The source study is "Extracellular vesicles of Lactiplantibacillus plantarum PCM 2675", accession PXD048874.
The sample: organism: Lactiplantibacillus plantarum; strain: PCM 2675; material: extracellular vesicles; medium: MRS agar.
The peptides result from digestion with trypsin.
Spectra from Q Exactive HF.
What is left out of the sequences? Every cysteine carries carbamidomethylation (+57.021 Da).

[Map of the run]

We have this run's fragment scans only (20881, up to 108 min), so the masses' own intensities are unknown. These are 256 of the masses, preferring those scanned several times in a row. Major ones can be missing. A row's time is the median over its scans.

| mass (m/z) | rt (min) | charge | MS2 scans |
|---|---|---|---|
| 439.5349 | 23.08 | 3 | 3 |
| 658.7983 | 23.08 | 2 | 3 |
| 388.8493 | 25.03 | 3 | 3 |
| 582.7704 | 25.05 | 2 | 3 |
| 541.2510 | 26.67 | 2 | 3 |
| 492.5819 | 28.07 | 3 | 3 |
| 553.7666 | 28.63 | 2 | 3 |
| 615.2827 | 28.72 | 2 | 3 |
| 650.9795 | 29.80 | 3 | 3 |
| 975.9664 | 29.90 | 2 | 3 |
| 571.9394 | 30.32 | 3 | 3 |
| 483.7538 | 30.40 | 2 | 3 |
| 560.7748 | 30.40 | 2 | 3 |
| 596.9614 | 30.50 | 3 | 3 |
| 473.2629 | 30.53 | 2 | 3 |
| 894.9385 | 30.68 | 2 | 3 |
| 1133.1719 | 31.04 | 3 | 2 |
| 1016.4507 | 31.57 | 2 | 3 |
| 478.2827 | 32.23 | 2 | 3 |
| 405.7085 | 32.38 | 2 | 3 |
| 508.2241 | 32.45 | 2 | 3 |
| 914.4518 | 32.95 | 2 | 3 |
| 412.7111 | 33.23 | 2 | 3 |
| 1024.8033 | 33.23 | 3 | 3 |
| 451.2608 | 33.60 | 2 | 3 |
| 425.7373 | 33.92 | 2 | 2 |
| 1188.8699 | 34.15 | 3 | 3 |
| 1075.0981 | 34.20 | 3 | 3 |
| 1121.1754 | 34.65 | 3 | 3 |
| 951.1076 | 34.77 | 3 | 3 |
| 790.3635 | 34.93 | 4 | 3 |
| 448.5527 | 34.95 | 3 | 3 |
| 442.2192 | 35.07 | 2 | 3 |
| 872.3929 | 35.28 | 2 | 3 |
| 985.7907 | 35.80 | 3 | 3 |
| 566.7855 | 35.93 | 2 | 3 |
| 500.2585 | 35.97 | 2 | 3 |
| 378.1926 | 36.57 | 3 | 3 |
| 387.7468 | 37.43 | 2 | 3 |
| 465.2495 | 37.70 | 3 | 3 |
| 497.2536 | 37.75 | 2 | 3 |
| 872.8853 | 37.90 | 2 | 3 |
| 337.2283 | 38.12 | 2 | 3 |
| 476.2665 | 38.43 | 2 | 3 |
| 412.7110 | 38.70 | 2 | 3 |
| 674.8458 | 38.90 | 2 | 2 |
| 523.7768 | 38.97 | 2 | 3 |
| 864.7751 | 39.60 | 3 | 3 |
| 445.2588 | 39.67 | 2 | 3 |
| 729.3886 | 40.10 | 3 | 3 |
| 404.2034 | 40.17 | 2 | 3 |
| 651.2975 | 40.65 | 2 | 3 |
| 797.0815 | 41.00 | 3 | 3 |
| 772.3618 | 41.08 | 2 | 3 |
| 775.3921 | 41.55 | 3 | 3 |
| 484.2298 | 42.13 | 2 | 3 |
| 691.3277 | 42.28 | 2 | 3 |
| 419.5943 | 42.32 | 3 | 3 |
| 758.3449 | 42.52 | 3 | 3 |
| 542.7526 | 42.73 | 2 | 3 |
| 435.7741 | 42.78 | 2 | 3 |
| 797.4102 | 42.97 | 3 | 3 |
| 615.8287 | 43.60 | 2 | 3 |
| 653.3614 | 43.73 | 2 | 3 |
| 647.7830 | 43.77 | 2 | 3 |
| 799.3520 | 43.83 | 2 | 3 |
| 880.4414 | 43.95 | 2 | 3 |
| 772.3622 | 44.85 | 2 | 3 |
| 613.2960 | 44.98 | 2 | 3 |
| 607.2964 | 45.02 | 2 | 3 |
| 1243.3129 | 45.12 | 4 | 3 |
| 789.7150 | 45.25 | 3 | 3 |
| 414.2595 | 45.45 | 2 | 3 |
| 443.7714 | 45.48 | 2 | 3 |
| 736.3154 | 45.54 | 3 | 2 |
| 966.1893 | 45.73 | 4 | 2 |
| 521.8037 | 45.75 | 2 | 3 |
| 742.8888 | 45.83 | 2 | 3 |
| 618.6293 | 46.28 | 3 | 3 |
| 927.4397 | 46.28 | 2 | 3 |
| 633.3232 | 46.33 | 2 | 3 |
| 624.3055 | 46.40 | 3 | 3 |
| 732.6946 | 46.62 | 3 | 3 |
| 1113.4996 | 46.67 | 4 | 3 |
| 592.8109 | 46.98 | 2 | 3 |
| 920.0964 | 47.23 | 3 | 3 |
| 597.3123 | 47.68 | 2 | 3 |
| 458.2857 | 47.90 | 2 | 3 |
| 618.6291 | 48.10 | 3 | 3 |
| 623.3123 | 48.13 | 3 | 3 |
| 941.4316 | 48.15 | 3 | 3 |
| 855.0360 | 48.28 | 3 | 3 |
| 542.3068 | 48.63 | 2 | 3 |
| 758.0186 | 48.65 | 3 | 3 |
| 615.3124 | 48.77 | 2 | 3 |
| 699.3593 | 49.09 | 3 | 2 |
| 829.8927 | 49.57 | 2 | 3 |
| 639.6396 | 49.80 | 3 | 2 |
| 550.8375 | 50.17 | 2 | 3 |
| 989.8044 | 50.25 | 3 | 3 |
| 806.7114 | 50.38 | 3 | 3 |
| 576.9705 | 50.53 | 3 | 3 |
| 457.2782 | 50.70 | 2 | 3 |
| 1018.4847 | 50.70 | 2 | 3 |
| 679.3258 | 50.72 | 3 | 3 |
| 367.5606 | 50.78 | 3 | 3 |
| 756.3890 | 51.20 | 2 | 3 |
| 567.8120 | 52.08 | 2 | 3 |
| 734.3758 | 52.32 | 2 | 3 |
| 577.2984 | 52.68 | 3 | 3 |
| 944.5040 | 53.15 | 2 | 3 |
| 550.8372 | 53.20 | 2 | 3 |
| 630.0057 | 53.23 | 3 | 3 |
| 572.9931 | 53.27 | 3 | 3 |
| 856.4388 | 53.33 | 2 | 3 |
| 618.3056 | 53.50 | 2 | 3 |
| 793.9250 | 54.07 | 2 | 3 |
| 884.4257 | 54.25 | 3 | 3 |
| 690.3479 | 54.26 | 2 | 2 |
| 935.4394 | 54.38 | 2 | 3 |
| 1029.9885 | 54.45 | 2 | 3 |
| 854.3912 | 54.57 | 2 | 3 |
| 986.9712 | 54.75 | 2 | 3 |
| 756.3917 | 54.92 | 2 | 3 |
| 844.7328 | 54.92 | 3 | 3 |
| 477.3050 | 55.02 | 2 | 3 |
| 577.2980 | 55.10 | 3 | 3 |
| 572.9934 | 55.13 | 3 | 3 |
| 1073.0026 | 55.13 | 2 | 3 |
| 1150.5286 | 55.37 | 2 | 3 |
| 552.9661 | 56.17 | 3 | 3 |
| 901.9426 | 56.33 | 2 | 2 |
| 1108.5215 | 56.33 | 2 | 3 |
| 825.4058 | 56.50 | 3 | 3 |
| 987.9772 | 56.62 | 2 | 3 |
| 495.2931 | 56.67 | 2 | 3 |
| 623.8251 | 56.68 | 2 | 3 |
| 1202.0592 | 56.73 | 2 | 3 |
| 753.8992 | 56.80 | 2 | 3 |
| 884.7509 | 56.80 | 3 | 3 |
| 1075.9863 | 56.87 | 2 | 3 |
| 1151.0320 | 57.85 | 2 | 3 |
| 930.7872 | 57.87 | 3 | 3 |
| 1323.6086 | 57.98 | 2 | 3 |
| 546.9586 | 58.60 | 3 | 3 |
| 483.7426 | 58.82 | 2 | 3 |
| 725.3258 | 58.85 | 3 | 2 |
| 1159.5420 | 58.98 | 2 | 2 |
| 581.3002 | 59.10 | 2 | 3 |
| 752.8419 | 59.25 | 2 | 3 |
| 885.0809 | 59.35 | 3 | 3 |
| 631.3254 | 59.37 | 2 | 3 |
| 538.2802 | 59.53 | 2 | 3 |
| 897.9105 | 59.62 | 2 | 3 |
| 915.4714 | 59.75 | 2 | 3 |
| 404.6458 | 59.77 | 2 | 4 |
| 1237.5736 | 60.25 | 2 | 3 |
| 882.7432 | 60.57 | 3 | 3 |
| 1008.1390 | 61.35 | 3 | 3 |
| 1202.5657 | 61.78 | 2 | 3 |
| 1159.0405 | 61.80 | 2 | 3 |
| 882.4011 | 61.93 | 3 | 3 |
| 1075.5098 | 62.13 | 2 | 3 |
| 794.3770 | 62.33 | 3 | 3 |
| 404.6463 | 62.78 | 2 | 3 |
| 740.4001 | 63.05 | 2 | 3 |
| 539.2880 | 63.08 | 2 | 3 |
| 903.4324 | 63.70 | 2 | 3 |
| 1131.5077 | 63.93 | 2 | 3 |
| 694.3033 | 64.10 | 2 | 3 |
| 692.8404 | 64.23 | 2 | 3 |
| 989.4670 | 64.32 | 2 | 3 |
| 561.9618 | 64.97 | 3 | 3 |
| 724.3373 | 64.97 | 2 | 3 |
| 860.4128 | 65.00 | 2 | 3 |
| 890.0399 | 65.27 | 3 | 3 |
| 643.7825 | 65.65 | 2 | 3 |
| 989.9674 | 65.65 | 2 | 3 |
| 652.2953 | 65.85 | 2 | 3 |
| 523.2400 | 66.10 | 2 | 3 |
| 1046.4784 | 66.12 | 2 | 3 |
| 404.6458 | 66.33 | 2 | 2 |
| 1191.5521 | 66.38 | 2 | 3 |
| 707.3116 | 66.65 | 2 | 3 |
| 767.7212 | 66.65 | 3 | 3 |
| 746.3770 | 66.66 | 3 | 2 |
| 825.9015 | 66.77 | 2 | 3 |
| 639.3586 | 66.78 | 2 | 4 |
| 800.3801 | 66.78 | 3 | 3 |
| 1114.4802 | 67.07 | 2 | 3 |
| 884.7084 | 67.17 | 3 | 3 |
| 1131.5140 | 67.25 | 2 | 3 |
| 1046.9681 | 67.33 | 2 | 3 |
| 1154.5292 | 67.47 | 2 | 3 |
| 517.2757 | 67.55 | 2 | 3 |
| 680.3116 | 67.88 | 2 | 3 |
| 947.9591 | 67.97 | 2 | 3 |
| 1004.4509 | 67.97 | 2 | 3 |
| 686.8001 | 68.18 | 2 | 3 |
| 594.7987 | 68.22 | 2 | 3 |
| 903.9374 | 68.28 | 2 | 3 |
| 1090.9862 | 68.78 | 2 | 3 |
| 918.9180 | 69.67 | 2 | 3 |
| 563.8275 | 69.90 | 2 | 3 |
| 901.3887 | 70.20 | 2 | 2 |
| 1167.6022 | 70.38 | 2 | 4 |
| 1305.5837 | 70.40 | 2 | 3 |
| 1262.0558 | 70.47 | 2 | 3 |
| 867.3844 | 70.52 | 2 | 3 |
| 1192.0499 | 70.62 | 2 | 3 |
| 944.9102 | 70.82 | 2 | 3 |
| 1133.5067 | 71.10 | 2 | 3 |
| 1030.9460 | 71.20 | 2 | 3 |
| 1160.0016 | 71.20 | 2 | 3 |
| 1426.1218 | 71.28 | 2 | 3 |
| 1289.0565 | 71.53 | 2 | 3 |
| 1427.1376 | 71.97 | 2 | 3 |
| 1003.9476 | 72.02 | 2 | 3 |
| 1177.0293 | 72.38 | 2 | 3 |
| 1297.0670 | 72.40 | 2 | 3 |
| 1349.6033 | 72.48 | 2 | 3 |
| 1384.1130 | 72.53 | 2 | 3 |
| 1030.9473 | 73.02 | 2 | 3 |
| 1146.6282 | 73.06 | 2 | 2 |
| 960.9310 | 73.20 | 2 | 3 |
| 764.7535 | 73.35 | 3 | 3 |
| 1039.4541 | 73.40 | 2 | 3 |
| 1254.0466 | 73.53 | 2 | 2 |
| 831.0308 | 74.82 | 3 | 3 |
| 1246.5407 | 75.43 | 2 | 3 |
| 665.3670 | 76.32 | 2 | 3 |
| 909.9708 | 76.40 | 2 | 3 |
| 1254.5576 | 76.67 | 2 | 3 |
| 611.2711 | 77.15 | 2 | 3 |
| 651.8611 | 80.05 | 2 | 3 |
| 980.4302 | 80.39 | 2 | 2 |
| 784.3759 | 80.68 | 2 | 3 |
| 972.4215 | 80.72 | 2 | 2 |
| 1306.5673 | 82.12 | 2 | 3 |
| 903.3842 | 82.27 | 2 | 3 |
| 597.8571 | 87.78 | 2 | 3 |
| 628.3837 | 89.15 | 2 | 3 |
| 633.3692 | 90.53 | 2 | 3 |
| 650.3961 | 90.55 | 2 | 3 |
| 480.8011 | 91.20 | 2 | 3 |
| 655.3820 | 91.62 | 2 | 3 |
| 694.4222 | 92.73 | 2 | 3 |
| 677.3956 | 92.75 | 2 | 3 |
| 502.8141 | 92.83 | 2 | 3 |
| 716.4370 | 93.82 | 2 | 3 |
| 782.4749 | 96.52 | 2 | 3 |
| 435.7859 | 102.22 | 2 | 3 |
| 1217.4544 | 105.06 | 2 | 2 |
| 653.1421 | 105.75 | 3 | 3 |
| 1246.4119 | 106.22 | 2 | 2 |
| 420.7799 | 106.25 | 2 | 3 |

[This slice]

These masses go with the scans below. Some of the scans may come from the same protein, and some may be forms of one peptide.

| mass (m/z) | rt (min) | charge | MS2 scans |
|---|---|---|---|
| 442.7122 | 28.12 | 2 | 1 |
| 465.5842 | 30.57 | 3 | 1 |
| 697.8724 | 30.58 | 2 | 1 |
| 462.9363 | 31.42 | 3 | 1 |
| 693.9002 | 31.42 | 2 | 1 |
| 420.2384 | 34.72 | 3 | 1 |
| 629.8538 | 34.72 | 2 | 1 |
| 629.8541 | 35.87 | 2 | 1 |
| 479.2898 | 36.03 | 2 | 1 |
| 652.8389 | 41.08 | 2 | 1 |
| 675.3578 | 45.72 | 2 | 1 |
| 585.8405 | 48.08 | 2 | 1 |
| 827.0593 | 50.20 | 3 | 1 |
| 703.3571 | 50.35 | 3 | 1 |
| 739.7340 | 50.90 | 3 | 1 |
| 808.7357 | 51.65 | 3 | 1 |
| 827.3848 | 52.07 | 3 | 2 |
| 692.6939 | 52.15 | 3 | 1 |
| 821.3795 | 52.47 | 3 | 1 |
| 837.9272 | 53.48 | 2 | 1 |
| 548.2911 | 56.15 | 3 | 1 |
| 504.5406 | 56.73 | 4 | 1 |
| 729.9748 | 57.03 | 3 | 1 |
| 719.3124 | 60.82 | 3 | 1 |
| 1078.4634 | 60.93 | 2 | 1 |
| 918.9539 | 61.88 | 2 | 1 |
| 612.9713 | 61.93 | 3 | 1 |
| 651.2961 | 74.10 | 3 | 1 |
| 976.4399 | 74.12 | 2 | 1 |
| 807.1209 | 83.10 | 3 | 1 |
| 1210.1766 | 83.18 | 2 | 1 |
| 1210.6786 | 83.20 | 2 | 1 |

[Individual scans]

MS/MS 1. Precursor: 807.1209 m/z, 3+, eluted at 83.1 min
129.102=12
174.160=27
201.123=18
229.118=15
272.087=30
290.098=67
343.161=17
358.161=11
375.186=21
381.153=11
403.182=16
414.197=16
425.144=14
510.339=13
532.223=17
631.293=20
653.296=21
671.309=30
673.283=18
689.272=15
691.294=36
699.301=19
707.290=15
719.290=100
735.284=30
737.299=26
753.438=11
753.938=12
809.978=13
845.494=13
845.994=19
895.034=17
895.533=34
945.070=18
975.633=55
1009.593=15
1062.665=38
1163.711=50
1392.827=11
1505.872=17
Fragment ions:
- b3, 290.10
- y9, 975.63
- y11, 1163.71
- y10, 1062.67
- y17 2+ iso1, 895.53
- b3-H2O, 272.09
- a4, 375.19
- b6, 631.29
- y16 2+ iso1, 845.99
- y14, 1505.87
- y17 2+, 895.03
- b5, 532.22
- IND internal, 343.16
- b4, 403.18
- AIND internal, 414.20
- y15 2+, 809.98
- y4, 510.34
- y16 2+, 845.49
- y14 2+ iso1, 753.94
- y1-H2O, 129.10
- y14 2+, 753.44
- DIE internal, 358.16
Ranking:
#1 SSDIEVVAINDLTSPALLAHLLK, firm

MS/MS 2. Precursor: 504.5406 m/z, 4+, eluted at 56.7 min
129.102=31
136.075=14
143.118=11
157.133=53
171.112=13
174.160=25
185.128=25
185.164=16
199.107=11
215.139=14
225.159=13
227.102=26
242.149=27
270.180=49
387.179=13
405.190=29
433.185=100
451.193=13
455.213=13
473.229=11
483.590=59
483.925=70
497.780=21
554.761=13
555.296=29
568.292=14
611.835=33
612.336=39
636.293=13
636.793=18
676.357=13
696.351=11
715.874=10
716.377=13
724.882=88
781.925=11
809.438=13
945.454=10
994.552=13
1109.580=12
Fragment ions:
- y13 2+, 724.88
- y13 3+ iso1, 483.93
- y13 3+, 483.59
- a2, 157.13
- GLV internal, 270.18
- y11 2+ iso1, 612.34
- y11 2+, 611.84
- y10 2+, 555.30
- b3, 242.15
- PE internal, 227.10
- b2, 185.13
- y9 2+, 497.78
- y5, 568.29
- y9, 994.55
- y13-H2O 2+ iso1, 716.38
- PELN[+0.9840] internal, 455.21
- LG internal, 171.11
- y12 2+, 676.36
- y7, 809.44
- y10, 1109.58
- PE-CO internal, 199.11
- LG-CO internal, 143.12
- y6, 696.35
- y13-H2O 2+, 715.87
Ranking:
#1 ALGLVIPELN[+0.9840]GKLQGHAQR, firm

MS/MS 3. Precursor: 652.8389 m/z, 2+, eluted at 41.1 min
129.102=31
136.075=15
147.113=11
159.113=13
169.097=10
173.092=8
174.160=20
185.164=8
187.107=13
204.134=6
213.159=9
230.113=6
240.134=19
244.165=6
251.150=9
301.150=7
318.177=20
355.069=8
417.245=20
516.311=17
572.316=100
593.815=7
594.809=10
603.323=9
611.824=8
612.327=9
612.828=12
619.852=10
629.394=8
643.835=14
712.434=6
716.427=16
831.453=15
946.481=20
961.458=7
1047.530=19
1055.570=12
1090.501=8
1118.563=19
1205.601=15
Fragment ions:
- y1-H2O, 129.10
- y3, 318.18
- y9, 946.48
- y4, 417.25
- y10, 1047.53
- y11, 1118.56
- b3-H2O, 240.13
- y5, 516.31
- y7, 716.43
- y12, 1205.60
- y8, 831.45
- parent-H2O 2+, 643.84
- a2, 159.11
- b2, 187.11
- y1, 147.11
- b2-H2O, 169.10
- IV internal, 213.16
- AT internal, 173.09
- y6, 629.39
- IV-CO internal, 185.16
- y3-NH3, 301.15
- y2, 204.13
Ranking:
#1 VSATDDSIVVNGK, firm

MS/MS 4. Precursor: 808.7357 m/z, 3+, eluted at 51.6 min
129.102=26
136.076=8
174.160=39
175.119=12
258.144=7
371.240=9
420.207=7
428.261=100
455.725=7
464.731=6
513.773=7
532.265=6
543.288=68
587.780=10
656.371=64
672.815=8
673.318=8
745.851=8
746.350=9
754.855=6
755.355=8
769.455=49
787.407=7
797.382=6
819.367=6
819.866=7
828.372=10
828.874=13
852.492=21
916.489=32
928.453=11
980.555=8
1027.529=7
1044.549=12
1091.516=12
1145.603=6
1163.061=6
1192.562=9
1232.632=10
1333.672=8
Fragment ions:
- y4, 428.26
- y5, 543.29
- y6, 656.37
- y7, 769.46
- y8, 916.49
- a2, 129.10
- y8-CH4SO, 852.49
- b15 2+ iso1, 828.87
- y1, 175.12
- b10, 1091.52
- y9, 1044.55
- b9, 928.45
- b11-H2O 2+, 587.78
- y11, 1232.63
- b15 2+, 828.37
- b14-H2O 2+ iso1, 746.35
- b11, 1192.56
- y3, 371.24
- immonium Y, 136.08
- y12, 1333.67
- y9-CH4SO, 980.56
- b14-H2O 2+, 745.85
- b14 2+ iso1, 755.36
- b8-H2O 2+, 420.21
- b3, 258.14
- y9-H2O 2+, 513.77
- b15-NH3 2+, 819.87
- y9-NH3, 1027.53
- b9-H2O 2+, 455.73
- b9 2+, 464.73
- b15-H2O 2+, 819.37
- b14 2+, 754.86
- y21 2+, 1163.06
- y10, 1145.60
Ranking:
#1 VGTM[+15.9949]TTIHAYTSTQM[+15.9949]LLDGPVR, firm

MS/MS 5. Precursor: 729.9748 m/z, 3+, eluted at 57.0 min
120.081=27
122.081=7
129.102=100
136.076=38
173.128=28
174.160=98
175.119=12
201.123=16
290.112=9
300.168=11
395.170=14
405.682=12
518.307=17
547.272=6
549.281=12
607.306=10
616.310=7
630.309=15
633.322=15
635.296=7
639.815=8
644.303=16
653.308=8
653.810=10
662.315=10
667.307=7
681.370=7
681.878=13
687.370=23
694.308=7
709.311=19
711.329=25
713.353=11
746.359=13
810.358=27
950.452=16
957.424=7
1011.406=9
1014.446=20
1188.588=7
Fragment ions:
- immonium Y, 136.08
- a2, 173.13
- y6, 810.36
- immonium F, 120.08
- y8, 1014.45
- y5, 709.31
- b2, 201.12
- y8-CH4SO, 950.45
- y6-CH4SO, 746.36
- y4, 549.28
- y6 2+, 405.68
- y1, 175.12
- b8, 1011.41
- y7, 957.42
Ranking:
#1 TVAW[+31.9898]YDNEYGFTCQM[+15.9949]VR, fair

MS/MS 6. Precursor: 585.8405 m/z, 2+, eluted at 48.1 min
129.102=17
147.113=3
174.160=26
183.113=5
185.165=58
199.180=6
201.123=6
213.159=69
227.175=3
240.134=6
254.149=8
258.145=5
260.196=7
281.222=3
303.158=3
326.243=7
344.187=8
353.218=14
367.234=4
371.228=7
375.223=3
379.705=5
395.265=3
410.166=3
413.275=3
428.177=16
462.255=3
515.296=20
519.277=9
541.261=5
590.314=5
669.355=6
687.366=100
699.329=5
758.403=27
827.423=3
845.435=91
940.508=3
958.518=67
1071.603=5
Fragment ions:
- y7, 687.37
- y9, 845.44
- b2, 213.16
- y10, 958.52
- a2, 185.17
- y8, 758.40
- y1-H2O, 129.10
- PAGSD internal, 428.18
- y5, 519.28
- y7 2+, 344.19
- y2, 260.20
- b3, 326.24
- IS internal, 201.12
- APA internal, 240.13
- y7-H2O, 669.36
- LI-CO internal, 199.18
- y8 2+, 379.71
- PAGSDL internal, 541.26
- IS-H2O internal, 183.11
- y6, 590.31
- y11, 1071.60
- y10-H2O, 940.51
- y9-H2O, 827.42
- LI internal, 227.18
- y3, 375.22
- b4-H2O, 395.27
- b4, 413.28
- y4, 462.26
- y1, 147.11
Ranking:
#1 VLISAPAGSDLK, firm

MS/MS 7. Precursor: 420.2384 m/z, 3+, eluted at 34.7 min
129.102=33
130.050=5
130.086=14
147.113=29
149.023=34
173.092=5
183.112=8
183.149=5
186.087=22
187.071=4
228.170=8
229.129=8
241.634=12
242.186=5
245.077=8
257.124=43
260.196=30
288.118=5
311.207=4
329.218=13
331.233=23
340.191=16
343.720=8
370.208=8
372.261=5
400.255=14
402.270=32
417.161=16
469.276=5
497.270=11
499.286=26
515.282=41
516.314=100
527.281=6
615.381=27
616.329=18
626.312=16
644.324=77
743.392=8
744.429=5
Fragment ions:
- y5, 516.31
- b6, 644.32
- NAA internal, 257.12
- b5, 515.28
- y1-H2O, 129.10
- y4, 402.27
- y2, 260.20
- y1, 147.11
- y6, 615.38
- y5-NH3, 499.29
- y3, 331.23
- NA internal, 186.09
- a6, 616.33
- TADE internal, 417.16
- b6-H2O, 626.31
- y1-NH3, 130.09
- b4, 400.26
- b3, 329.22
- b5-H2O, 497.27
- NAAI internal, 370.21
- DE internal, 245.08
- b7, 743.39
- b2, 228.17
- TAD internal, 288.12
- TA internal, 173.09
- y7, 744.43
- y2-H2O, 242.19
- a4, 372.26
- b3-H2O, 311.21
- AD internal, 187.07
Ranking:
#1 KVTADEVNAAIK, firm

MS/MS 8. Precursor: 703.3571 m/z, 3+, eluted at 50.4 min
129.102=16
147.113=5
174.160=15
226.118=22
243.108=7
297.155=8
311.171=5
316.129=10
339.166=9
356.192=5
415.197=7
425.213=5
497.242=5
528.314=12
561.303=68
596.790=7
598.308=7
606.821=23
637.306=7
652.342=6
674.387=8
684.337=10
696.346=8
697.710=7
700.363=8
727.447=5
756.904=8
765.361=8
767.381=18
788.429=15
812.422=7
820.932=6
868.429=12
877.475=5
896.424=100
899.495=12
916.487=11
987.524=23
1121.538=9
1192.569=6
Fragment ions:
- b7, 896.42
- y4, 561.30
- y10 2+, 606.82
- y8, 987.52
- PQ internal, 226.12
- b6, 767.38
- y1-H2O, 129.10
- y6, 788.43
- a7, 868.43
- y7, 916.49
- PW[+31.9898] internal, 316.13
- b9, 1121.54
- y5, 674.39
- b5, 696.35
- PQA internal, 297.16
- PW[+31.9898]V internal, 415.20
- b10 2+, 596.79
- y10-NH3 2+, 598.31
- QN internal, 243.11
- b10, 1192.57
- PQAQNI internal, 652.34
- y1, 147.11
- PQAQ internal, 425.21
- b8 2+, 497.24
- QNI internal, 356.19
Ranking:
#1 NYRVYAEPQAQNIPW[+31.9898]VK, good

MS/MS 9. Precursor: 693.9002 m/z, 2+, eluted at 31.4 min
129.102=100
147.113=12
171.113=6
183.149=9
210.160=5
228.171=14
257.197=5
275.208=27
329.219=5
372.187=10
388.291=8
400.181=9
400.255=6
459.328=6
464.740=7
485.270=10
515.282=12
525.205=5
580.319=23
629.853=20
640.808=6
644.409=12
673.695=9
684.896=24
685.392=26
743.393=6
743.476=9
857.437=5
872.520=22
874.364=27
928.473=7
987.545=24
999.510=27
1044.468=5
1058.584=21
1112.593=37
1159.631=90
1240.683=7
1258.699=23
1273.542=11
Against scan 7, the neutral mass is about 128.09 Da heavier. Recurring here: scan 7's b2, b3, b4, b5, b7 and y1. Moved by the same mass: scan 7's y2 to 388.29 (y3 here), y3 to 459.33 (y4 here), y5 to 644.41 (y6 here), y6 to 743.48 (y7 here), y7 to 872.52 (y8 here).
Fragment ions:
- y1-H2O, 129.10
- y11, 1159.63
- b11, 1112.59
- b10, 999.51
- y2, 275.21
- parent-NH3 2+, 685.39
- parent-H2O 2+, 684.90
- y9, 987.55
- y11 2+, 580.32
- y12, 1258.70
- y8, 872.52
- y10, 1058.58
- y12 2+, 629.85
- b2, 228.17
- y6, 644.41
- b5, 515.28
- y1, 147.11
- y9-H2O 2+, 485.27
- y7, 743.48
- y3, 388.29
- b9, 928.47
- b12, 1240.68
- b9 2+, 464.74
- y4, 459.33
- b4, 400.26
- b7, 743.39
- y2-H2O, 257.20
- b3, 329.22
- b2-H2O, 210.16
- b8, 857.44
Ranking:
#1 KVTADEVNAAIKK, firm

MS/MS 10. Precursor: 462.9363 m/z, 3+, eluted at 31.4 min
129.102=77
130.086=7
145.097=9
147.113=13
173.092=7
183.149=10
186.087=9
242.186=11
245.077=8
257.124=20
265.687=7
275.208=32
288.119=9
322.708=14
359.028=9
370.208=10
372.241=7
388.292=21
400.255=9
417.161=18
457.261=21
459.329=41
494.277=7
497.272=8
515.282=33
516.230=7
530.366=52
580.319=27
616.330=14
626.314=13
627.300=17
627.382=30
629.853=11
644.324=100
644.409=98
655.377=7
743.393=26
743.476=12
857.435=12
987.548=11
The same neutral mass as scan 9, at another charge and at about the same time. Recurring here: scan 9's y2, y3, y4, y6, y7, y9, y11 2+ and y12 2+.
Fragment ions:
- b6, 644.32
- y6, 644.41
- y1-H2O, 129.10
- y5, 530.37
- y4, 459.33
- b5, 515.28
- y2, 275.21
- y6-NH3, 627.38
- y11 2+, 580.32
- b7, 743.39
- parent-NH3 3+, 457.26
- y3, 388.29
- NAA internal, 257.12
- TADE internal, 417.16
- b6-NH3, 627.30
- a6, 616.33
- y6 2+, 322.71
- b6-H2O, 626.31
- y1, 147.11
- b8, 857.44
- y7, 743.48
- y12 2+, 629.85
- y9, 987.55
- IK internal, 242.19
- NAAI internal, 370.21
- TAD internal, 288.12
- TA-CO internal, 145.10
- NA internal, 186.09
- b4, 400.26
- DE internal, 245.08
- b5-H2O, 497.27
- y1-NH3, 130.09
- y5 2+, 265.69
- y7 2+, 372.24
- y9 2+, 494.28
- TA internal, 173.09
Ranking:
#1 KVTADEVNAAIKK, firm

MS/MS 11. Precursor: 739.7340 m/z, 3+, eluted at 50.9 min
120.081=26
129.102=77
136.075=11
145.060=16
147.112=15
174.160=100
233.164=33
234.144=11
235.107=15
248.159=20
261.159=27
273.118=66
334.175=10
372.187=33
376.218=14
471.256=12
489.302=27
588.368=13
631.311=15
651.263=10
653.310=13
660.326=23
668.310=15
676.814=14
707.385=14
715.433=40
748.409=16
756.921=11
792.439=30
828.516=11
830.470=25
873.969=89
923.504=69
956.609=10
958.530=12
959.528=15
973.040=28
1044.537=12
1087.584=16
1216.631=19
Fragment ions:
- y16 2+, 873.97
- y1-H2O, 129.10
- y17 2+, 923.50
- b3, 273.12
- y7, 715.43
- b4, 372.19
- y15 2+, 792.44
- y18 2+, 973.04
- b2, 145.06
- y14-NH3 2+, 748.41
- y1, 147.11
- YA internal, 235.11
- b5, 471.26
- immonium Y, 136.08
- y14 2+, 756.92
- y8, 828.52
- y2, 234.14
- y9, 956.61
- VYA internal, 334.18
Ranking:
#1 SGQVVYAQNADQKLPIASLSK, firm
Another precursor seems to contribute: FLEQQNQVLQTK [z=2] - y2 248.16, b2 261.16, y3 376.22, y4 489.30, y5 588.37, y7 830.47, y8 958.53

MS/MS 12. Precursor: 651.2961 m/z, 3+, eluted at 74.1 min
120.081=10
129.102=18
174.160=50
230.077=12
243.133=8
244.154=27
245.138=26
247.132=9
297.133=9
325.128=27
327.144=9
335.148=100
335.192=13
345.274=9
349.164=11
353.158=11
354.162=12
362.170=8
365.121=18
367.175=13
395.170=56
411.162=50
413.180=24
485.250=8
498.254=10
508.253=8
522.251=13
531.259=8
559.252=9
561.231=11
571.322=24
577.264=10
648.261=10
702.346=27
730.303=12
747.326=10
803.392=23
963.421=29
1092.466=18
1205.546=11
Fragment ions:
- y8, 963.42
- y6, 702.35
- y7, 803.39
- y9, 1092.47
- y1-H2O, 129.10
- y3, 335.19
- b2, 230.08
- b7-NH3, 730.30
- y10, 1205.55
- y4, 498.25
- immonium F, 120.08
- b6, 648.26
- b7, 747.33
- VDF internal, 362.17
Ranking:
#1 NDGVDFVLECTGFYTSK, firm

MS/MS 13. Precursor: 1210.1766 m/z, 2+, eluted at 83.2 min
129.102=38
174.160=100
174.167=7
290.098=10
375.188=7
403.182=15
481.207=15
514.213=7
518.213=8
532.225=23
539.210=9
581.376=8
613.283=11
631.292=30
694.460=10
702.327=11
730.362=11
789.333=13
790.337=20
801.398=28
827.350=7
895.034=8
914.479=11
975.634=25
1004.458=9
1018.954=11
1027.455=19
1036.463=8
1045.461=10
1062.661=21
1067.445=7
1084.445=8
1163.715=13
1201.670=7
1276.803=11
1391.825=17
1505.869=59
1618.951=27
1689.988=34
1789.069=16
The same neutral mass as scan 1, at another charge and at about the same time. The peaks in common include that scan's b4, b5, b6, y9, y10, y11, y14 and y17 2+.
Fragment ions:
- y14, 1505.87
- y1-H2O, 129.10
- y16, 1689.99
- b6, 631.29
- b8, 801.40
- y15, 1618.95
- y9, 975.63
- b5, 532.23
- y10, 1062.66
- y13, 1391.83
- y17, 1789.07
- b4, 403.18
- y11, 1163.72
- b7, 730.36
- b9, 914.48
- b6-H2O, 613.28
- y12, 1276.80
- y6, 694.46
- b3, 290.10
- y17 2+, 895.03
- y5, 581.38
- b5-H2O, 514.21
- parent-NH3 2+, 1201.67
- a4, 375.19
Ranking:
#1 SSDIEVVAINDLTSPALLAHLLK, firm

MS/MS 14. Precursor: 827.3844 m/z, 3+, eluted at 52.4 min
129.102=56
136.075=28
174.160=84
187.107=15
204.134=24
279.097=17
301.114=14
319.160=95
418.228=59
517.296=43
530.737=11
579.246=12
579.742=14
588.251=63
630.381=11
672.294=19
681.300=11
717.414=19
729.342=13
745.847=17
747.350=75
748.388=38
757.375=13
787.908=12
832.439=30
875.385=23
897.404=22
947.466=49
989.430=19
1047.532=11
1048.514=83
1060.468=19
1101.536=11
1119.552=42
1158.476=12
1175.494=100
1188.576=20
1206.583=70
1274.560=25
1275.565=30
Fragment ions:
- b11, 1175.49
- y3, 319.16
- y10, 1048.51
- y12, 1206.58
- b11 2+, 588.25
- y4, 418.23
- y1-H2O, 129.10
- y9, 947.47
- y5, 517.30
- y11, 1119.55
- b12 iso1, 1275.57
- y8, 832.44
- immonium Y, 136.08
- b12, 1274.56
- y2, 204.13
- b8, 875.39
- y12-H2O, 1188.58
- b9, 989.43
- b10, 1060.47
- b13-H2O 2+, 672.29
- y7, 717.41
- b2, 279.10
- y2-NH3, 187.11
- b11-NH3 2+, 579.74
- NAD internal, 301.11
- b11-H2O 2+, 579.25
- b11-NH3, 1158.48
- y6, 630.38
- b10 2+, 530.74
- y22 2+, 1101.54
- b13 2+, 681.30
Ranking:
#1 YDSTHGTLNADVSATDDSIVVN[+0.9840]GK, firm

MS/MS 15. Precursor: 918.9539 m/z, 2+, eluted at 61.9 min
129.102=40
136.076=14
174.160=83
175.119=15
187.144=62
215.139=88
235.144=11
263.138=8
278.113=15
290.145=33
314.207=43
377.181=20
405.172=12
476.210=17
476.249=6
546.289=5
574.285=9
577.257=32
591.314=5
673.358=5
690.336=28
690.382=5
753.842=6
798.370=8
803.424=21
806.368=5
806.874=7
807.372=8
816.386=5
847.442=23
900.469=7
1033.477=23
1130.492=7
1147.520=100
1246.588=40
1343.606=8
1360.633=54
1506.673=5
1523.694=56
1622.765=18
Fragment ions:
- y10, 1147.52
- b2, 215.14
- a2, 187.14
- y13, 1523.69
- y12, 1360.63
- b3, 314.21
- y11, 1246.59
- y2, 290.15
- y5, 577.26
- y6, 690.34
- y9, 1033.48
- y7, 803.42
- VYN internal, 377.18
- y14, 1622.77
- y4, 476.21
- y1, 175.12
- YN internal, 278.11
- immonium Y, 136.08
- y3, 405.17
- VY-CO internal, 235.14
- b5-NH3, 574.29
- y12-NH3, 1343.61
- VY internal, 263.14
- y10-NH3, 1130.49
- VYNV internal, 476.25
- y13-NH3 2+, 753.84
- b5, 591.31
- y13-NH3, 1506.67
- b6-NH3, 673.36
- b6, 690.38
Ranking:
#1 TIVYNVNDDILTADDR, firm

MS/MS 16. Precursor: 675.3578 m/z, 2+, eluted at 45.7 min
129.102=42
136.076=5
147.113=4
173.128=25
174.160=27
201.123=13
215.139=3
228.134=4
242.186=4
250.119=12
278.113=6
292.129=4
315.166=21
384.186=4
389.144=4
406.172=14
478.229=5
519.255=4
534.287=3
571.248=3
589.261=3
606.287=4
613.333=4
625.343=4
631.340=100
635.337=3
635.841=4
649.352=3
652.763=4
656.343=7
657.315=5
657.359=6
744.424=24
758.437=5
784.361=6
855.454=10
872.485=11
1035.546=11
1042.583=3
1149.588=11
Fragment ions:
- y6, 631.34
- y1-H2O, 129.10
- a2, 173.13
- y7, 744.42
- b3, 315.17
- NYQ internal, 406.17
- b2, 201.12
- NY-CO internal, 250.12
- y9, 1035.55
- y10, 1149.59
- y8, 872.49
- y8-NH3, 855.45
- NY internal, 278.11
- immonium Y, 136.08
- b4, 478.23
- y1, 147.11
- INYQ internal, 519.26
- YQ internal, 292.13
- y6-H2O, 613.33
- IN internal, 228.13
- PGTQ internal, 384.19
- b5, 606.29
- y5, 534.29
- b5-NH3, 589.26
Ranking:
#1 SINYQIPGTQTK, firm

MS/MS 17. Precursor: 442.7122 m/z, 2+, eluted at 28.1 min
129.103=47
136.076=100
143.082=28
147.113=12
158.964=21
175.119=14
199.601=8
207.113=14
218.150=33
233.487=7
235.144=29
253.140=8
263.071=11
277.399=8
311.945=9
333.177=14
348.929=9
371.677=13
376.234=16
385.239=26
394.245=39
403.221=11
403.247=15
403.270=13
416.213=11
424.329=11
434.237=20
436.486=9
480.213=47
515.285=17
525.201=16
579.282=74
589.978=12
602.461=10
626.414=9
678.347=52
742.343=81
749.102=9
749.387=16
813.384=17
Fragment ions:
- immonium Y, 136.08
- y6, 742.34
- y5, 579.28
- y6-CH4SO, 678.35
- y4, 480.21
- y1-H2O, 129.10
- y2, 218.15
- b2, 143.08
- y7, 813.38
- y5-CH4SO, 515.29
- y7-CH4SO, 749.39
- YVM[+15.9949]D internal, 525.20
- y3, 333.18
- y6 2+, 371.68
- y1, 147.11
- M[+15.9949]D internal, 263.07
- y4-CH4SO, 416.21
Ranking:
#1 AAYVM[+15.9949]DAK, firm

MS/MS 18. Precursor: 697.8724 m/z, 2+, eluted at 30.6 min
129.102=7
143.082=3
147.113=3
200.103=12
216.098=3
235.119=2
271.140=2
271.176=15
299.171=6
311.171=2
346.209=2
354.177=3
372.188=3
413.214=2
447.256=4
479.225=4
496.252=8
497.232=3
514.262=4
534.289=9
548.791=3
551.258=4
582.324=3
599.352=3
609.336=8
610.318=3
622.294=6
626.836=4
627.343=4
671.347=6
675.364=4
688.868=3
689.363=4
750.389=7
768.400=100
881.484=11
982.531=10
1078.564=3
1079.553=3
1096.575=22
Fragment ions:
- y8, 768.40
- y11, 1096.58
- y3-H2O, 271.18
- b3, 200.10
- y9, 881.48
- y10, 982.53
- y6, 534.29
- b6-H2O, 496.25
- b7-H2O, 609.34
- y1-H2O, 129.10
- y8-H2O, 750.39
- b4, 299.17
- y7, 671.35
- parent-NH3 2+, 689.36
- b6, 514.26
- PHSTGA internal, 551.26
- b7, 627.34
- y13 2+, 626.84
- y5, 447.26
- parent-H2O 2+, 688.87
- b2, 143.08
- y11-NH3, 1079.55
- NT internal, 216.10
- b7-NH3, 610.32
- y11 2+, 548.79
- b6-NH3, 497.23
- GVNT internal, 372.19
- y1, 147.11
- y11-H2O, 1078.56
- a7, 599.35
- PH internal, 235.12
- b5, 413.21
- y4, 346.21
- GVN internal, 271.14
Ranking:
#1 AAGVNTIPHSTGAAK, firm

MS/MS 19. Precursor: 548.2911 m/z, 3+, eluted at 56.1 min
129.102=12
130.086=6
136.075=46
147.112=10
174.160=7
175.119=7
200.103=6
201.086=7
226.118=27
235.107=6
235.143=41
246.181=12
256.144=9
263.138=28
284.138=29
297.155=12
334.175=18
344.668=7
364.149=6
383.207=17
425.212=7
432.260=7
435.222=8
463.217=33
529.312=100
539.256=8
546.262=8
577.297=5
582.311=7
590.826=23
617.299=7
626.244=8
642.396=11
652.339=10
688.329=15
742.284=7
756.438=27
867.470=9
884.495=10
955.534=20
Fragment ions:
- y4, 529.31
- immonium Y, 136.08
- a2, 235.14
- b4, 463.22
- PW internal, 284.14
- b2, 263.14
- y6, 756.44
- PQ internal, 226.12
- y10 2+, 590.83
- y8, 955.53
- b3, 334.18
- PWV internal, 383.21
- b6, 688.33
- y2, 246.18
- PQA internal, 297.16
- y1-H2O, 129.10
- y5, 642.40
- y7, 884.50
- y1, 147.11
- PQAQNI internal, 652.34
- PW-CO internal, 256.14
- y7-NH3, 867.47
- PQAQN internal, 539.26
- a4, 435.22
- y10-NH3 2+, 582.31
- y3, 432.26
- PQAQ internal, 425.21
- AE internal, 201.09
- QA internal, 200.10
- y1-NH3, 130.09
- YAE internal, 364.15
- YA internal, 235.11
Ranking:
#1 VYAEPQAQNIPWVK, firm

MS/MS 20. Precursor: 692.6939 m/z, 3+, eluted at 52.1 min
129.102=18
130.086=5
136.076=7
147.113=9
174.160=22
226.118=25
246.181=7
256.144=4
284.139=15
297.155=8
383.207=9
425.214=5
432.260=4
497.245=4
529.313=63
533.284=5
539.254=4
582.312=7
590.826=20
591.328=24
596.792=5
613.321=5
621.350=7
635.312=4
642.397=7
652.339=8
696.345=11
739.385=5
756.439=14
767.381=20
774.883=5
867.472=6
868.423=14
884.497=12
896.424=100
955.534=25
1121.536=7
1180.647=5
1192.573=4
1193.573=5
Compared with scan 8, this peptide measures about 31.99 Da lighter. Shared peaks include that scan's b5, b6, b7, b8 2+, b9, b10, b10 2+ and y1. Moved by the same mass: that scan's y4 to 529.31, y5 to 642.40, y6 to 756.44, y7 to 884.50, y8 to 955.53.
Fragment ions:
- b7, 896.42
- y4, 529.31
- PQ internal, 226.12
- y8, 955.53
- y10 2+ iso1, 591.33
- y10 2+, 590.83
- b6, 767.38
- y1-H2O, 129.10
- PW internal, 284.14
- y6, 756.44
- y7, 884.50
- b5, 696.35
- y1, 147.11
- PWV internal, 383.21
- PQAQNI internal, 652.34
- PQA internal, 297.16
- y10-NH3 2+, 582.31
- y2, 246.18
- b9, 1121.54
- immonium Y, 136.08
- y5, 642.40
- y7-NH3, 867.47
- PQAQ internal, 425.21
- y1-NH3, 130.09
- y10, 1180.65
- b10 2+, 596.79
- a6, 739.39
- b4, 533.28
- b10 iso1, 1193.57
- PW-CO internal, 256.14
- y3, 432.26
- PQAQN internal, 539.25
- b10, 1192.57
- b8 2+, 497.25
Ranking:
#1 NYRVYAEPQAQNIPWVK, firm

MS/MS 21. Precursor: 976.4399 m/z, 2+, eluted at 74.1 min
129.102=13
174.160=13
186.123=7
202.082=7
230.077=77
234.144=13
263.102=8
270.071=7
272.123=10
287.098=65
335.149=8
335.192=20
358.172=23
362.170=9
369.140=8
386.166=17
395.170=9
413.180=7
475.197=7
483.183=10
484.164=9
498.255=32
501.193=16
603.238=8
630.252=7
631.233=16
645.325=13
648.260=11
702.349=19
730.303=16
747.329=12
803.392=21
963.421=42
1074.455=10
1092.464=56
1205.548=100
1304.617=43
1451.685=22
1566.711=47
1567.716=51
Same neutral mass as scan 12, at another charge and at about the same time. The peaks in common include that scan's b7, y3, y4, y6, y7, y8, y9 and y10.
Fragment ions:
- y10, 1205.55
- b2, 230.08
- b3, 287.10
- y9, 1092.46
- y13 iso1, 1567.72
- y13, 1566.71
- y11, 1304.62
- y8, 963.42
- y4, 498.26
- a4, 358.17
- y12, 1451.69
- y7, 803.39
- y3, 335.19
- y6, 702.35
- b4, 386.17
- b6-NH3, 631.23
- b7-NH3, 730.30
- b5, 501.19
- y2, 234.14
- y1-H2O, 129.10
- y5, 645.33
- b7, 747.33
- b6, 648.26
- DGV internal, 272.12
- b5-H2O, 483.18
- y9-H2O, 1074.46
- VDF internal, 362.17
- b5-NH3, 484.16
- b4-NH3, 369.14
- DF internal, 263.10
- b3-NH3, 270.07
- b6-H2O, 630.25
- a2, 202.08
Ranking:
#1 NDGVDFVLECTGFYTSK, firm

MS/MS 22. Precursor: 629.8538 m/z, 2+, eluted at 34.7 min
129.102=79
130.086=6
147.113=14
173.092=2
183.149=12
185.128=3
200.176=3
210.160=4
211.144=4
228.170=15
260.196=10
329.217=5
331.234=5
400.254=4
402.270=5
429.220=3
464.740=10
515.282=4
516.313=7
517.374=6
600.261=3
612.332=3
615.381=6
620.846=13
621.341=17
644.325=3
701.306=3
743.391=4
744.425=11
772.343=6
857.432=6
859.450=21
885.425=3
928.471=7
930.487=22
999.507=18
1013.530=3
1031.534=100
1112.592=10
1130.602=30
Same neutral mass as scan 7, at another charge and at about the same time. Recurring here: that scan's b7, y1, y2, y3, y4, y5, y6 and y7.
Fragment ions:
- y10, 1031.53
- y1-H2O, 129.10
- y11, 1130.60
- y9, 930.49
- y8, 859.45
- b10, 999.51
- parent-NH3 2+, 621.34
- b2, 228.17
- y1, 147.11
- parent-H2O 2+, 620.85
- y7, 744.43
- b9 2+, 464.74
- y2, 260.20
- b11, 1112.59
- y5, 516.31
- b9, 928.47
- y6, 615.38
- b8, 857.43
- y1-NH3, 130.09
- y3, 331.23
- y4, 402.27
- b3, 329.22
- b5, 515.28
- b2-NH3, 211.14
- b2-H2O, 210.16
- b7, 743.39
- b4, 400.25
- AI internal, 185.13
- b6, 644.33
- b8 2+, 429.22
- a2, 200.18
- y10-H2O, 1013.53
- TA internal, 173.09
Ranking:
#1 KVTADEVNAAIK, firm

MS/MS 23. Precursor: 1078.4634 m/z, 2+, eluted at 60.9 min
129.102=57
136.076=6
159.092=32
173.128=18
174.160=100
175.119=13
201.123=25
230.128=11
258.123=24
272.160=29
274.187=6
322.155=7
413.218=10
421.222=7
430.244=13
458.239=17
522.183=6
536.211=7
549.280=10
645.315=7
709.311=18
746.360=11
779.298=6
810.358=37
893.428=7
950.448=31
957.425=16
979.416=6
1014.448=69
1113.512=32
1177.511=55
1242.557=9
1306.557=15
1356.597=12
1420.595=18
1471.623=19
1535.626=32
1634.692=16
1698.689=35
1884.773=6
Fragment ions:
- y8, 1014.45
- y9, 1177.51
- y6, 810.36
- y13, 1698.69
- immonium W, 159.09
- y9-CH4SO, 1113.51
- y12, 1535.63
- y8-CH4SO, 950.45
- b3, 272.16
- b2, 201.12
- AW internal, 258.12
- y12-CH4SO, 1471.62
- y11, 1420.60
- y5, 709.31
- a2, 173.13
- b4, 458.24
- y7, 957.43
- y13-CH4SO, 1634.69
- y10, 1306.56
- a4, 430.24
- y1, 175.12
- y11-CH4SO, 1356.60
- AW-CO internal, 230.13
- y6-CH4SO, 746.36
- y4, 549.28
- y10-CH4SO, 1242.56
- y7-CH4SO, 893.43
- AWYD internal, 536.21
- y5-CH4SO, 645.32
- y3, 421.22
- YDNE internal, 522.18
- y2, 274.19
- immonium Y, 136.08
- b8, 979.42
- y14, 1884.77
Ranking:
#1 TVAWYDNEYGFTCQM[+15.9949]VR, firm

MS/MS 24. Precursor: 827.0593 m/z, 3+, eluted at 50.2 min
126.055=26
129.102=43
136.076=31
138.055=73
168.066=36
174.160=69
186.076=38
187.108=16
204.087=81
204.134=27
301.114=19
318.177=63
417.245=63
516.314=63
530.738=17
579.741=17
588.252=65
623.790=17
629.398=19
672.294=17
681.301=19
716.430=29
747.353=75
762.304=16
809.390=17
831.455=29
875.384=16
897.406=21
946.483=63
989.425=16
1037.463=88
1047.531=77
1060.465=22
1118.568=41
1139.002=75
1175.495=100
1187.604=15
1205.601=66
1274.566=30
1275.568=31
Relative to scan 14, this peptide measures about 0.98 Da lighter. Shared peaks include scan 14's b9, b10, b10 2+, b11, b11 2+, b12, b13 2+ and y2. Moved by the same mass: that scan's y3 to 318.18, y4 to 417.25, y5 to 516.31, y6 to 629.40, y7 to 716.43.
Fragment ions:
- b11, 1175.50
- y10, 1047.53
- y12, 1205.60
- b11 2+, 588.25
- y4, 417.25
- y3, 318.18
- y5, 516.31
- y9, 946.48
- y1-H2O, 129.10
- y11, 1118.57
- b12 iso1, 1275.57
- immonium Y, 136.08
- b12, 1274.57
- y8, 831.46
- y7, 716.43
- y2, 204.13
- b10, 1060.47
- NAD internal, 301.11
- b13 2+, 681.30
- y6, 629.40
- b11-NH3 2+, 579.74
- b13-H2O 2+, 672.29
- b10 2+, 530.74
- y2-NH3, 187.11
- b8, 875.38
- b7, 762.30
- b9, 989.43
Ranking:
#1 YDSTHGTLNADVSATDDSIVVNGK, firm

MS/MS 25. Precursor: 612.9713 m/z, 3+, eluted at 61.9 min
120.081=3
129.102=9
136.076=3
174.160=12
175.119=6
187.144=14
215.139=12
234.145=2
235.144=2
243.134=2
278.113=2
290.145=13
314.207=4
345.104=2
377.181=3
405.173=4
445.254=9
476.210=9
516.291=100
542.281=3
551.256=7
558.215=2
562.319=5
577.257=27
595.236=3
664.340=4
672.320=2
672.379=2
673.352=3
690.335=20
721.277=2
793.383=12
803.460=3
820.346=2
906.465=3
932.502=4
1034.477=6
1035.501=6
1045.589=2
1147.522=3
Same neutral mass as scan 15, at another charge and at about the same time. Shared peaks include that scan's b3, y1, y2, y3, y4, y5, y6 and y10.
Fragment ions:
- y5, 577.26
- y6, 690.34
- a2, 187.14
- y2, 290.15
- b2, 215.14
- y4, 476.21
- y1, 175.12
- b9, 1034.48
- b3, 314.21
- y3, 405.17
- VYN internal, 377.18
- immonium Y, 136.08
- b6-NH3, 673.35
- y10, 1147.52
- NDD internal, 345.10
Ranking:
#1 TIVYNVNDDILTADDR, firm

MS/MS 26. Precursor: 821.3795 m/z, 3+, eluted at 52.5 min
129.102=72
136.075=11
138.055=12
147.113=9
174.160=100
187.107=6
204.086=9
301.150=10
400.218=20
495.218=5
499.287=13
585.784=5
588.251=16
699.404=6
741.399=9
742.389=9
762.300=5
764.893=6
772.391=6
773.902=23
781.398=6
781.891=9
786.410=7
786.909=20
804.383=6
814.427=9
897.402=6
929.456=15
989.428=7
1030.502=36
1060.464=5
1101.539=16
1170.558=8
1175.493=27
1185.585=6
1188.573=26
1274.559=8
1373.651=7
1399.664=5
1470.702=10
Compared with scan 24, the neutral mass is about 17.04 Da lighter. The peaks in common include that scan's b7, b9, b10, b11, b11 2+ and b12. Moved by the same mass: that scan's y5 to 499.29, y7 to 699.40, y8 to 814.43, y9 to 929.46, y10 to 1030.50.
Fragment ions:
- y1-H2O, 129.10
- y10, 1030.50
- b11, 1175.49
- y12, 1188.57
- y4, 400.22
- y11, 1101.54
- b11 2+, 588.25
- y9, 929.46
- y5, 499.29
- immonium Y, 136.08
- y3, 301.15
- y8, 814.43
- y1, 147.11
- y12-H2O, 1170.56
- b12, 1274.56
- b9, 989.43
- y2-NH3, 187.11
- y7, 699.40
- b10, 1060.46
- y12-H2O 2+, 585.78
- b9 2+, 495.22
- b7, 762.30
Ranking:
#1 YDSTHGTLNADVSATDDSIVVN[-17.0265]GK, fair

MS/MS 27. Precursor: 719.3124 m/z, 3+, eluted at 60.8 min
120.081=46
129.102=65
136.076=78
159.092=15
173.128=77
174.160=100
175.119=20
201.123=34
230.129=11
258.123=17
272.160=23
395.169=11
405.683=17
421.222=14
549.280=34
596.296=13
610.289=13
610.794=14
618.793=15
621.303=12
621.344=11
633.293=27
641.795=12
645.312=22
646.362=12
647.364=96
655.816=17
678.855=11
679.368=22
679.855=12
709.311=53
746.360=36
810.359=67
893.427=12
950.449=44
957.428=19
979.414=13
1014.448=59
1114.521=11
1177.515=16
The same neutral mass as scan 23, at another charge and at about the same time. Shared peaks include that scan's y1, y3, y4, y5, y6, y7, y8 and y9.
Fragment ions:
- immonium Y, 136.08
- a2, 173.13
- y6, 810.36
- y8, 1014.45
- y5, 709.31
- immonium F, 120.08
- y8-CH4SO, 950.45
- y6-CH4SO, 746.36
- b2, 201.12
- y4, 549.28
- b3, 272.16
- y5-CH4SO, 645.31
- y1, 175.12
- y7, 957.43
- y6 2+, 405.68
- AW internal, 258.12
- y9, 1177.52
- immonium W, 159.09
- y3, 421.22
- b8, 979.41
- y7-CH4SO, 893.43
- b5, 621.30
- AW-CO internal, 230.13
Ranking:
#1 TVAWYDNEYGFTCQM[+15.9949]VR, firm

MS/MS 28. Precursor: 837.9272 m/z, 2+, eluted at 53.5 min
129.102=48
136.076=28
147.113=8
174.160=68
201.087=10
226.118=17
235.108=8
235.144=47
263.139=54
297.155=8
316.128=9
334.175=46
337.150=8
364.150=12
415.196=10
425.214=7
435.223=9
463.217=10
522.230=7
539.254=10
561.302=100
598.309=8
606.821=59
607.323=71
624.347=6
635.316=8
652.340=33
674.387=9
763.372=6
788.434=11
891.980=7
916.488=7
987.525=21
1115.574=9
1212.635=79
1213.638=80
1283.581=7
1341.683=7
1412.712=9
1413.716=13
Against scan 19, this peptide measures about 31.99 Da heavier. The peaks in common include that scan's b2, b3, b4 and y1. Shifted by that mass: that scan's y4 to 561.30, y5 to 674.39, y6 to 788.43, y7 to 916.49, y8 to 987.53.
Fragment ions:
- y4, 561.30
- y10 iso1, 1213.64
- y10, 1212.64
- y10 2+ iso1, 607.32
- y10 2+, 606.82
- b2, 263.14
- y1-H2O, 129.10
- a2, 235.14
- b3, 334.18
- PQAQNI internal, 652.34
- immonium Y, 136.08
- y8, 987.53
- PQ internal, 226.12
- y12 iso1, 1413.72
- YAE internal, 364.15
- y6, 788.43
- PW[+31.9898]V internal, 415.20
- PQAQN internal, 539.25
- AE internal, 201.09
- b4, 463.22
- y12, 1412.71
- PW[+31.9898] internal, 316.13
- y9, 1115.57
- y5, 674.39
- a4, 435.22
- YA internal, 235.11
- PQA internal, 297.16
- y10-NH3 2+, 598.31
- y1, 147.11
- y7, 916.49
- y11, 1341.68
- PQAQ internal, 425.21
Ranking:
#1 VYAEPQAQNIPW[+31.9898]VK, good

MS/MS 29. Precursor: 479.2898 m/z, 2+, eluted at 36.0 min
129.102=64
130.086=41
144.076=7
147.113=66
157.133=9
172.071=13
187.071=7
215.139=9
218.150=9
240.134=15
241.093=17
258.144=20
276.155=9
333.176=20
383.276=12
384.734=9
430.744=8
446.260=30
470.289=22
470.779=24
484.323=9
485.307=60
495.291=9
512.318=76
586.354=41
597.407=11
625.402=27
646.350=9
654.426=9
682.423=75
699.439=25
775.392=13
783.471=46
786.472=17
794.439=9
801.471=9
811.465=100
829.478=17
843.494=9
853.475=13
Fragment ions:
- b7, 811.47
- b4, 512.32
- b6, 682.42
- y1, 147.11
- y1-H2O, 129.10
- a7, 783.47
- y1-NH3, 130.09
- y4, 446.26
- b5, 625.40
- parent-NH3 2+, 470.78
- parent-H2O 2+, 470.29
- y2-H2O, 258.14
- y3, 333.18
- b3, 383.28
- a5, 597.41
- a6, 654.43
- b7-NH3, 794.44
- a4, 484.32
- y2, 276.16
- y7, 801.47
- b4-NH3, 495.29
- GE internal, 187.07
Ranking:
#1 RILELGEK, firm
Another precursor seems to contribute: NGSITPGLAK [z=2] - b2 172.07, y2 218.15, y5 485.31, y6 586.35, y7 699.44, y8 786.47, y9 843.49

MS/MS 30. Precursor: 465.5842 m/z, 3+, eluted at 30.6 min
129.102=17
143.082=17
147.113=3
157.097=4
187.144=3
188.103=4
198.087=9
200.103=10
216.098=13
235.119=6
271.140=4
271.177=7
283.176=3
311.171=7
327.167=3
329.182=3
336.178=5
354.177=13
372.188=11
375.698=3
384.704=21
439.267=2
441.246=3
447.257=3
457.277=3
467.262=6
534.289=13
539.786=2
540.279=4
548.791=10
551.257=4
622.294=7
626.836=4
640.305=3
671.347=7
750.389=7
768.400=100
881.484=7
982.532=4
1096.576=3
The same neutral mass as scan 18, at another charge and at about the same time. Recurring here: scan 18's y6, y7, y8, y9, y10, y11, y11 2+ and y13 2+.
Fragment ions:
- y8, 768.40
- y8 2+, 384.70
- b2, 143.08
- y1-H2O, 129.10
- NT internal, 216.10
- y6, 534.29
- GVNT internal, 372.19
- b3, 200.10
- y11 2+, 548.79
- NT-H2O internal, 198.09
- y7, 671.35
- y8-H2O, 750.39
- y3-H2O, 271.18
- y9, 881.48
- PH internal, 235.12
- y7 2+, 336.18
- PHSTGA internal, 551.26
- y13 2+, 626.84
- GVN internal, 271.14
- GV internal, 157.10
- NT-CO internal, 188.10
- y11-NH3 2+, 540.28
- y10, 982.53
- y5, 447.26
- y4-NH3, 329.18
- y8-H2O 2+, 375.70
- y1, 147.11
- y9 2+, 441.25
- y11, 1096.58
- y11-H2O 2+, 539.79
Ranking:
#1 AAGVNTIPHSTGAAK, firm

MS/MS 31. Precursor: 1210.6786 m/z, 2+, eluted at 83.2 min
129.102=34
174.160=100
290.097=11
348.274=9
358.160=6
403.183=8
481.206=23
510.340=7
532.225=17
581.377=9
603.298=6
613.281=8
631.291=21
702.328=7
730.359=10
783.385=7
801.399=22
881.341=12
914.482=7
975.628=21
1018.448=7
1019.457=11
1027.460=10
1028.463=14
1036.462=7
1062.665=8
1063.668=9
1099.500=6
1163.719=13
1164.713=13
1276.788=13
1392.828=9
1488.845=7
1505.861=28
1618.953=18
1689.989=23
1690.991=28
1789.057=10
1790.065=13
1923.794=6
Fragment ions:
- y1-H2O, 129.10
- y14, 1505.86
- y16 iso1, 1690.99
- y16, 1689.99
- b8, 801.40
- b6, 631.29
- y9, 975.63
- y15, 1618.95
- b5, 532.23
- y11 iso1, 1164.71
- y11, 1163.72
- y17 iso1, 1790.07
- y12, 1276.79
- b3, 290.10
- b7, 730.36
- y17, 1789.06
- y10 iso1, 1063.67
- y5, 581.38
- b4, 403.18
- y10, 1062.67
- b6-H2O, 613.28
- y14-NH3, 1488.85
- b8-H2O, 783.39
- b9, 914.48
- y4, 510.34
- DIE internal, 358.16
- a6, 603.30
Ranking:
#1 SSDIEVVAINDLTSPALLAHLLK as its M+1 isotope, firm

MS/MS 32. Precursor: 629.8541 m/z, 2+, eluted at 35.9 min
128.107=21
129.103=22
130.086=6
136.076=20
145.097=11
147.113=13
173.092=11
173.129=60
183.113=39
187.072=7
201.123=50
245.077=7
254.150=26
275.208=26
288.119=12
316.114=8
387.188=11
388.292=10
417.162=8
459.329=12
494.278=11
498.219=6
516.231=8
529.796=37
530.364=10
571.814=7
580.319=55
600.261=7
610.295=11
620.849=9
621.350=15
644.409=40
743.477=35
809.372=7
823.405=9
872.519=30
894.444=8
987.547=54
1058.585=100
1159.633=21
Compared with scan 9, the neutral mass is about 128.09 Da lighter. Shared peaks include scan 9's y4, y6, y7, y8, y9, y10, y11 and y11 2+. Moved by the same mass: scan 9's b3 to 201.12 (b2 here), b5 to 387.19 (b4 here).
Fragment ions:
- y10, 1058.59
- a2, 173.13
- y11 2+, 580.32
- y9, 987.55
- b2, 201.12
- y6, 644.41
- b2-H2O, 183.11
- y10 2+, 529.80
- y7, 743.48
- y8, 872.52
- y2, 275.21
- b3-H2O, 254.15
- y1-H2O, 129.10
- y11, 1159.63
- y1, 147.11
- y4, 459.33
- TAD internal, 288.12
- y9 2+, 494.28
- TA internal, 173.09
- b4, 387.19
- TA-CO internal, 145.10
- y5, 530.36
- y3, 388.29
- parent-H2O 2+, 620.85
- ADE internal, 316.11
- b5, 516.23
- TADE internal, 417.16
- DE internal, 245.08
- AD internal, 187.07
- b5-H2O, 498.22
- y1-NH3, 130.09
Ranking:
#1 VTADEVNAAIKK, firm

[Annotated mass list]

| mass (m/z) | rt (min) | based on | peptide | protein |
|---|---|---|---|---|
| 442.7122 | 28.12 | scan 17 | AAYVM[+15.9949]DAK | D-alanyl-D-alanine carboxypeptidase (A0AAP1ECX0) |
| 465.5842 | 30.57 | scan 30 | AAGVNTIPHSTGAAK | gap |
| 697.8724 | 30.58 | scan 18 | AAGVNTIPHSTGAAK | gap |
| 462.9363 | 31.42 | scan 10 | KVTADEVNAAIKK | gap |
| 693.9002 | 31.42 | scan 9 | KVTADEVNAAIKK | gap |
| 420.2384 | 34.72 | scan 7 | KVTADEVNAAIK | gap |
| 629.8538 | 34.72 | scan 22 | KVTADEVNAAIK | gap |
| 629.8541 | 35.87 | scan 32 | VTADEVNAAIKK | gap |
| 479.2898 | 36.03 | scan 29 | RILELGEK | gap |
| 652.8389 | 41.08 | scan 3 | VSATDDSIVVNGK | gap |
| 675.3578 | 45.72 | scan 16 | SINYQIPGTQTK | D-alanyl-D-alanine carboxypeptidase (A0AAP1ECX0) |
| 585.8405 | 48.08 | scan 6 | VLISAPAGSDLK | gap |
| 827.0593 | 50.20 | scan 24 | YDSTHGTLNADVSATDDSIVVNGK | gap |
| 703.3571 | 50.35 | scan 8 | NYRVYAEPQAQNIPW[+31.9898]VK | gap |
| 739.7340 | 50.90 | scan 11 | SGQVVYAQNADQKLPIASLSK | D-alanyl-D-alanine carboxypeptidase (A0AAP1ECX0) |
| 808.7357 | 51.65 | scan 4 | VGTM[+15.9949]TTIHAYTSTQM[+15.9949]LLDGPVR | gap |
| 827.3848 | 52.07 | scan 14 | YDSTHGTLNADVSATDDSIVVN[+0.9840]GK | gap |
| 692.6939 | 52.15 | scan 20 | NYRVYAEPQAQNIPWVK | gap |
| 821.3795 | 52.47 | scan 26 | YDSTHGTLNADVSATDDSIVVN[-17.0265]GK (uncertain) | gap, if the peptide is right |
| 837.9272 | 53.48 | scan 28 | VYAEPQAQNIPW[+31.9898]VK | gap |
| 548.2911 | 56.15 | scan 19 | VYAEPQAQNIPWVK | gap |
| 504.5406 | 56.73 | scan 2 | ALGLVIPELN[+0.9840]GKLQGHAQR | gap |
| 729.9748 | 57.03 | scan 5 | TVAW[+31.9898]YDNEYGFTCQM[+15.9949]VR (uncertain) | gap, if the peptide is right |
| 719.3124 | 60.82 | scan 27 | TVAWYDNEYGFTCQM[+15.9949]VR | gap |
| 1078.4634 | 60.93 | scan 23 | TVAWYDNEYGFTCQM[+15.9949]VR | gap |
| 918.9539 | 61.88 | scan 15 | TIVYNVNDDILTADDR | gap |
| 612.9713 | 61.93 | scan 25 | TIVYNVNDDILTADDR | gap |
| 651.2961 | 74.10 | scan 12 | NDGVDFVLECTGFYTSK | gap |
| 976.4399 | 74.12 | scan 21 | NDGVDFVLECTGFYTSK | gap |
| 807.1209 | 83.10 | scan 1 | SSDIEVVAINDLTSPALLAHLLK | gap |
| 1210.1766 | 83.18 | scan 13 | SSDIEVVAINDLTSPALLAHLLK | gap |
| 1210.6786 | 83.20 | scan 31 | SSDIEVVAINDLTSPALLAHLLK as its M+1 isotope | gap |

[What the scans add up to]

- Scans 1, 2, 3, 4, 6, 7, 8, 9, 10, 12, 13, 14, 15, 18, 19, 20, 21, 22, 23, 24, 25, 27, 28, 29, 30, 31 and 32: 16 peptides of Glyceraldehyde-3-phosphate dehydrogenase (gap, A0A241RMA5, Lactiplantibacillus pentosus). These scans cover residues 20-108, 122-149, 176-197, 206-239, 257-269 and 316-332 of its 340 residues. Scans 5 and 26 may belong here too.
- Scans 11, 16 and 17: 3 peptides of D-alanyl-D-alanine carboxypeptidase (NAB2_0094, A0AAP1ECX0, Lactiplantibacillus plantarum). These scans cover residues 41-69 and 309-320 of its 412 residues.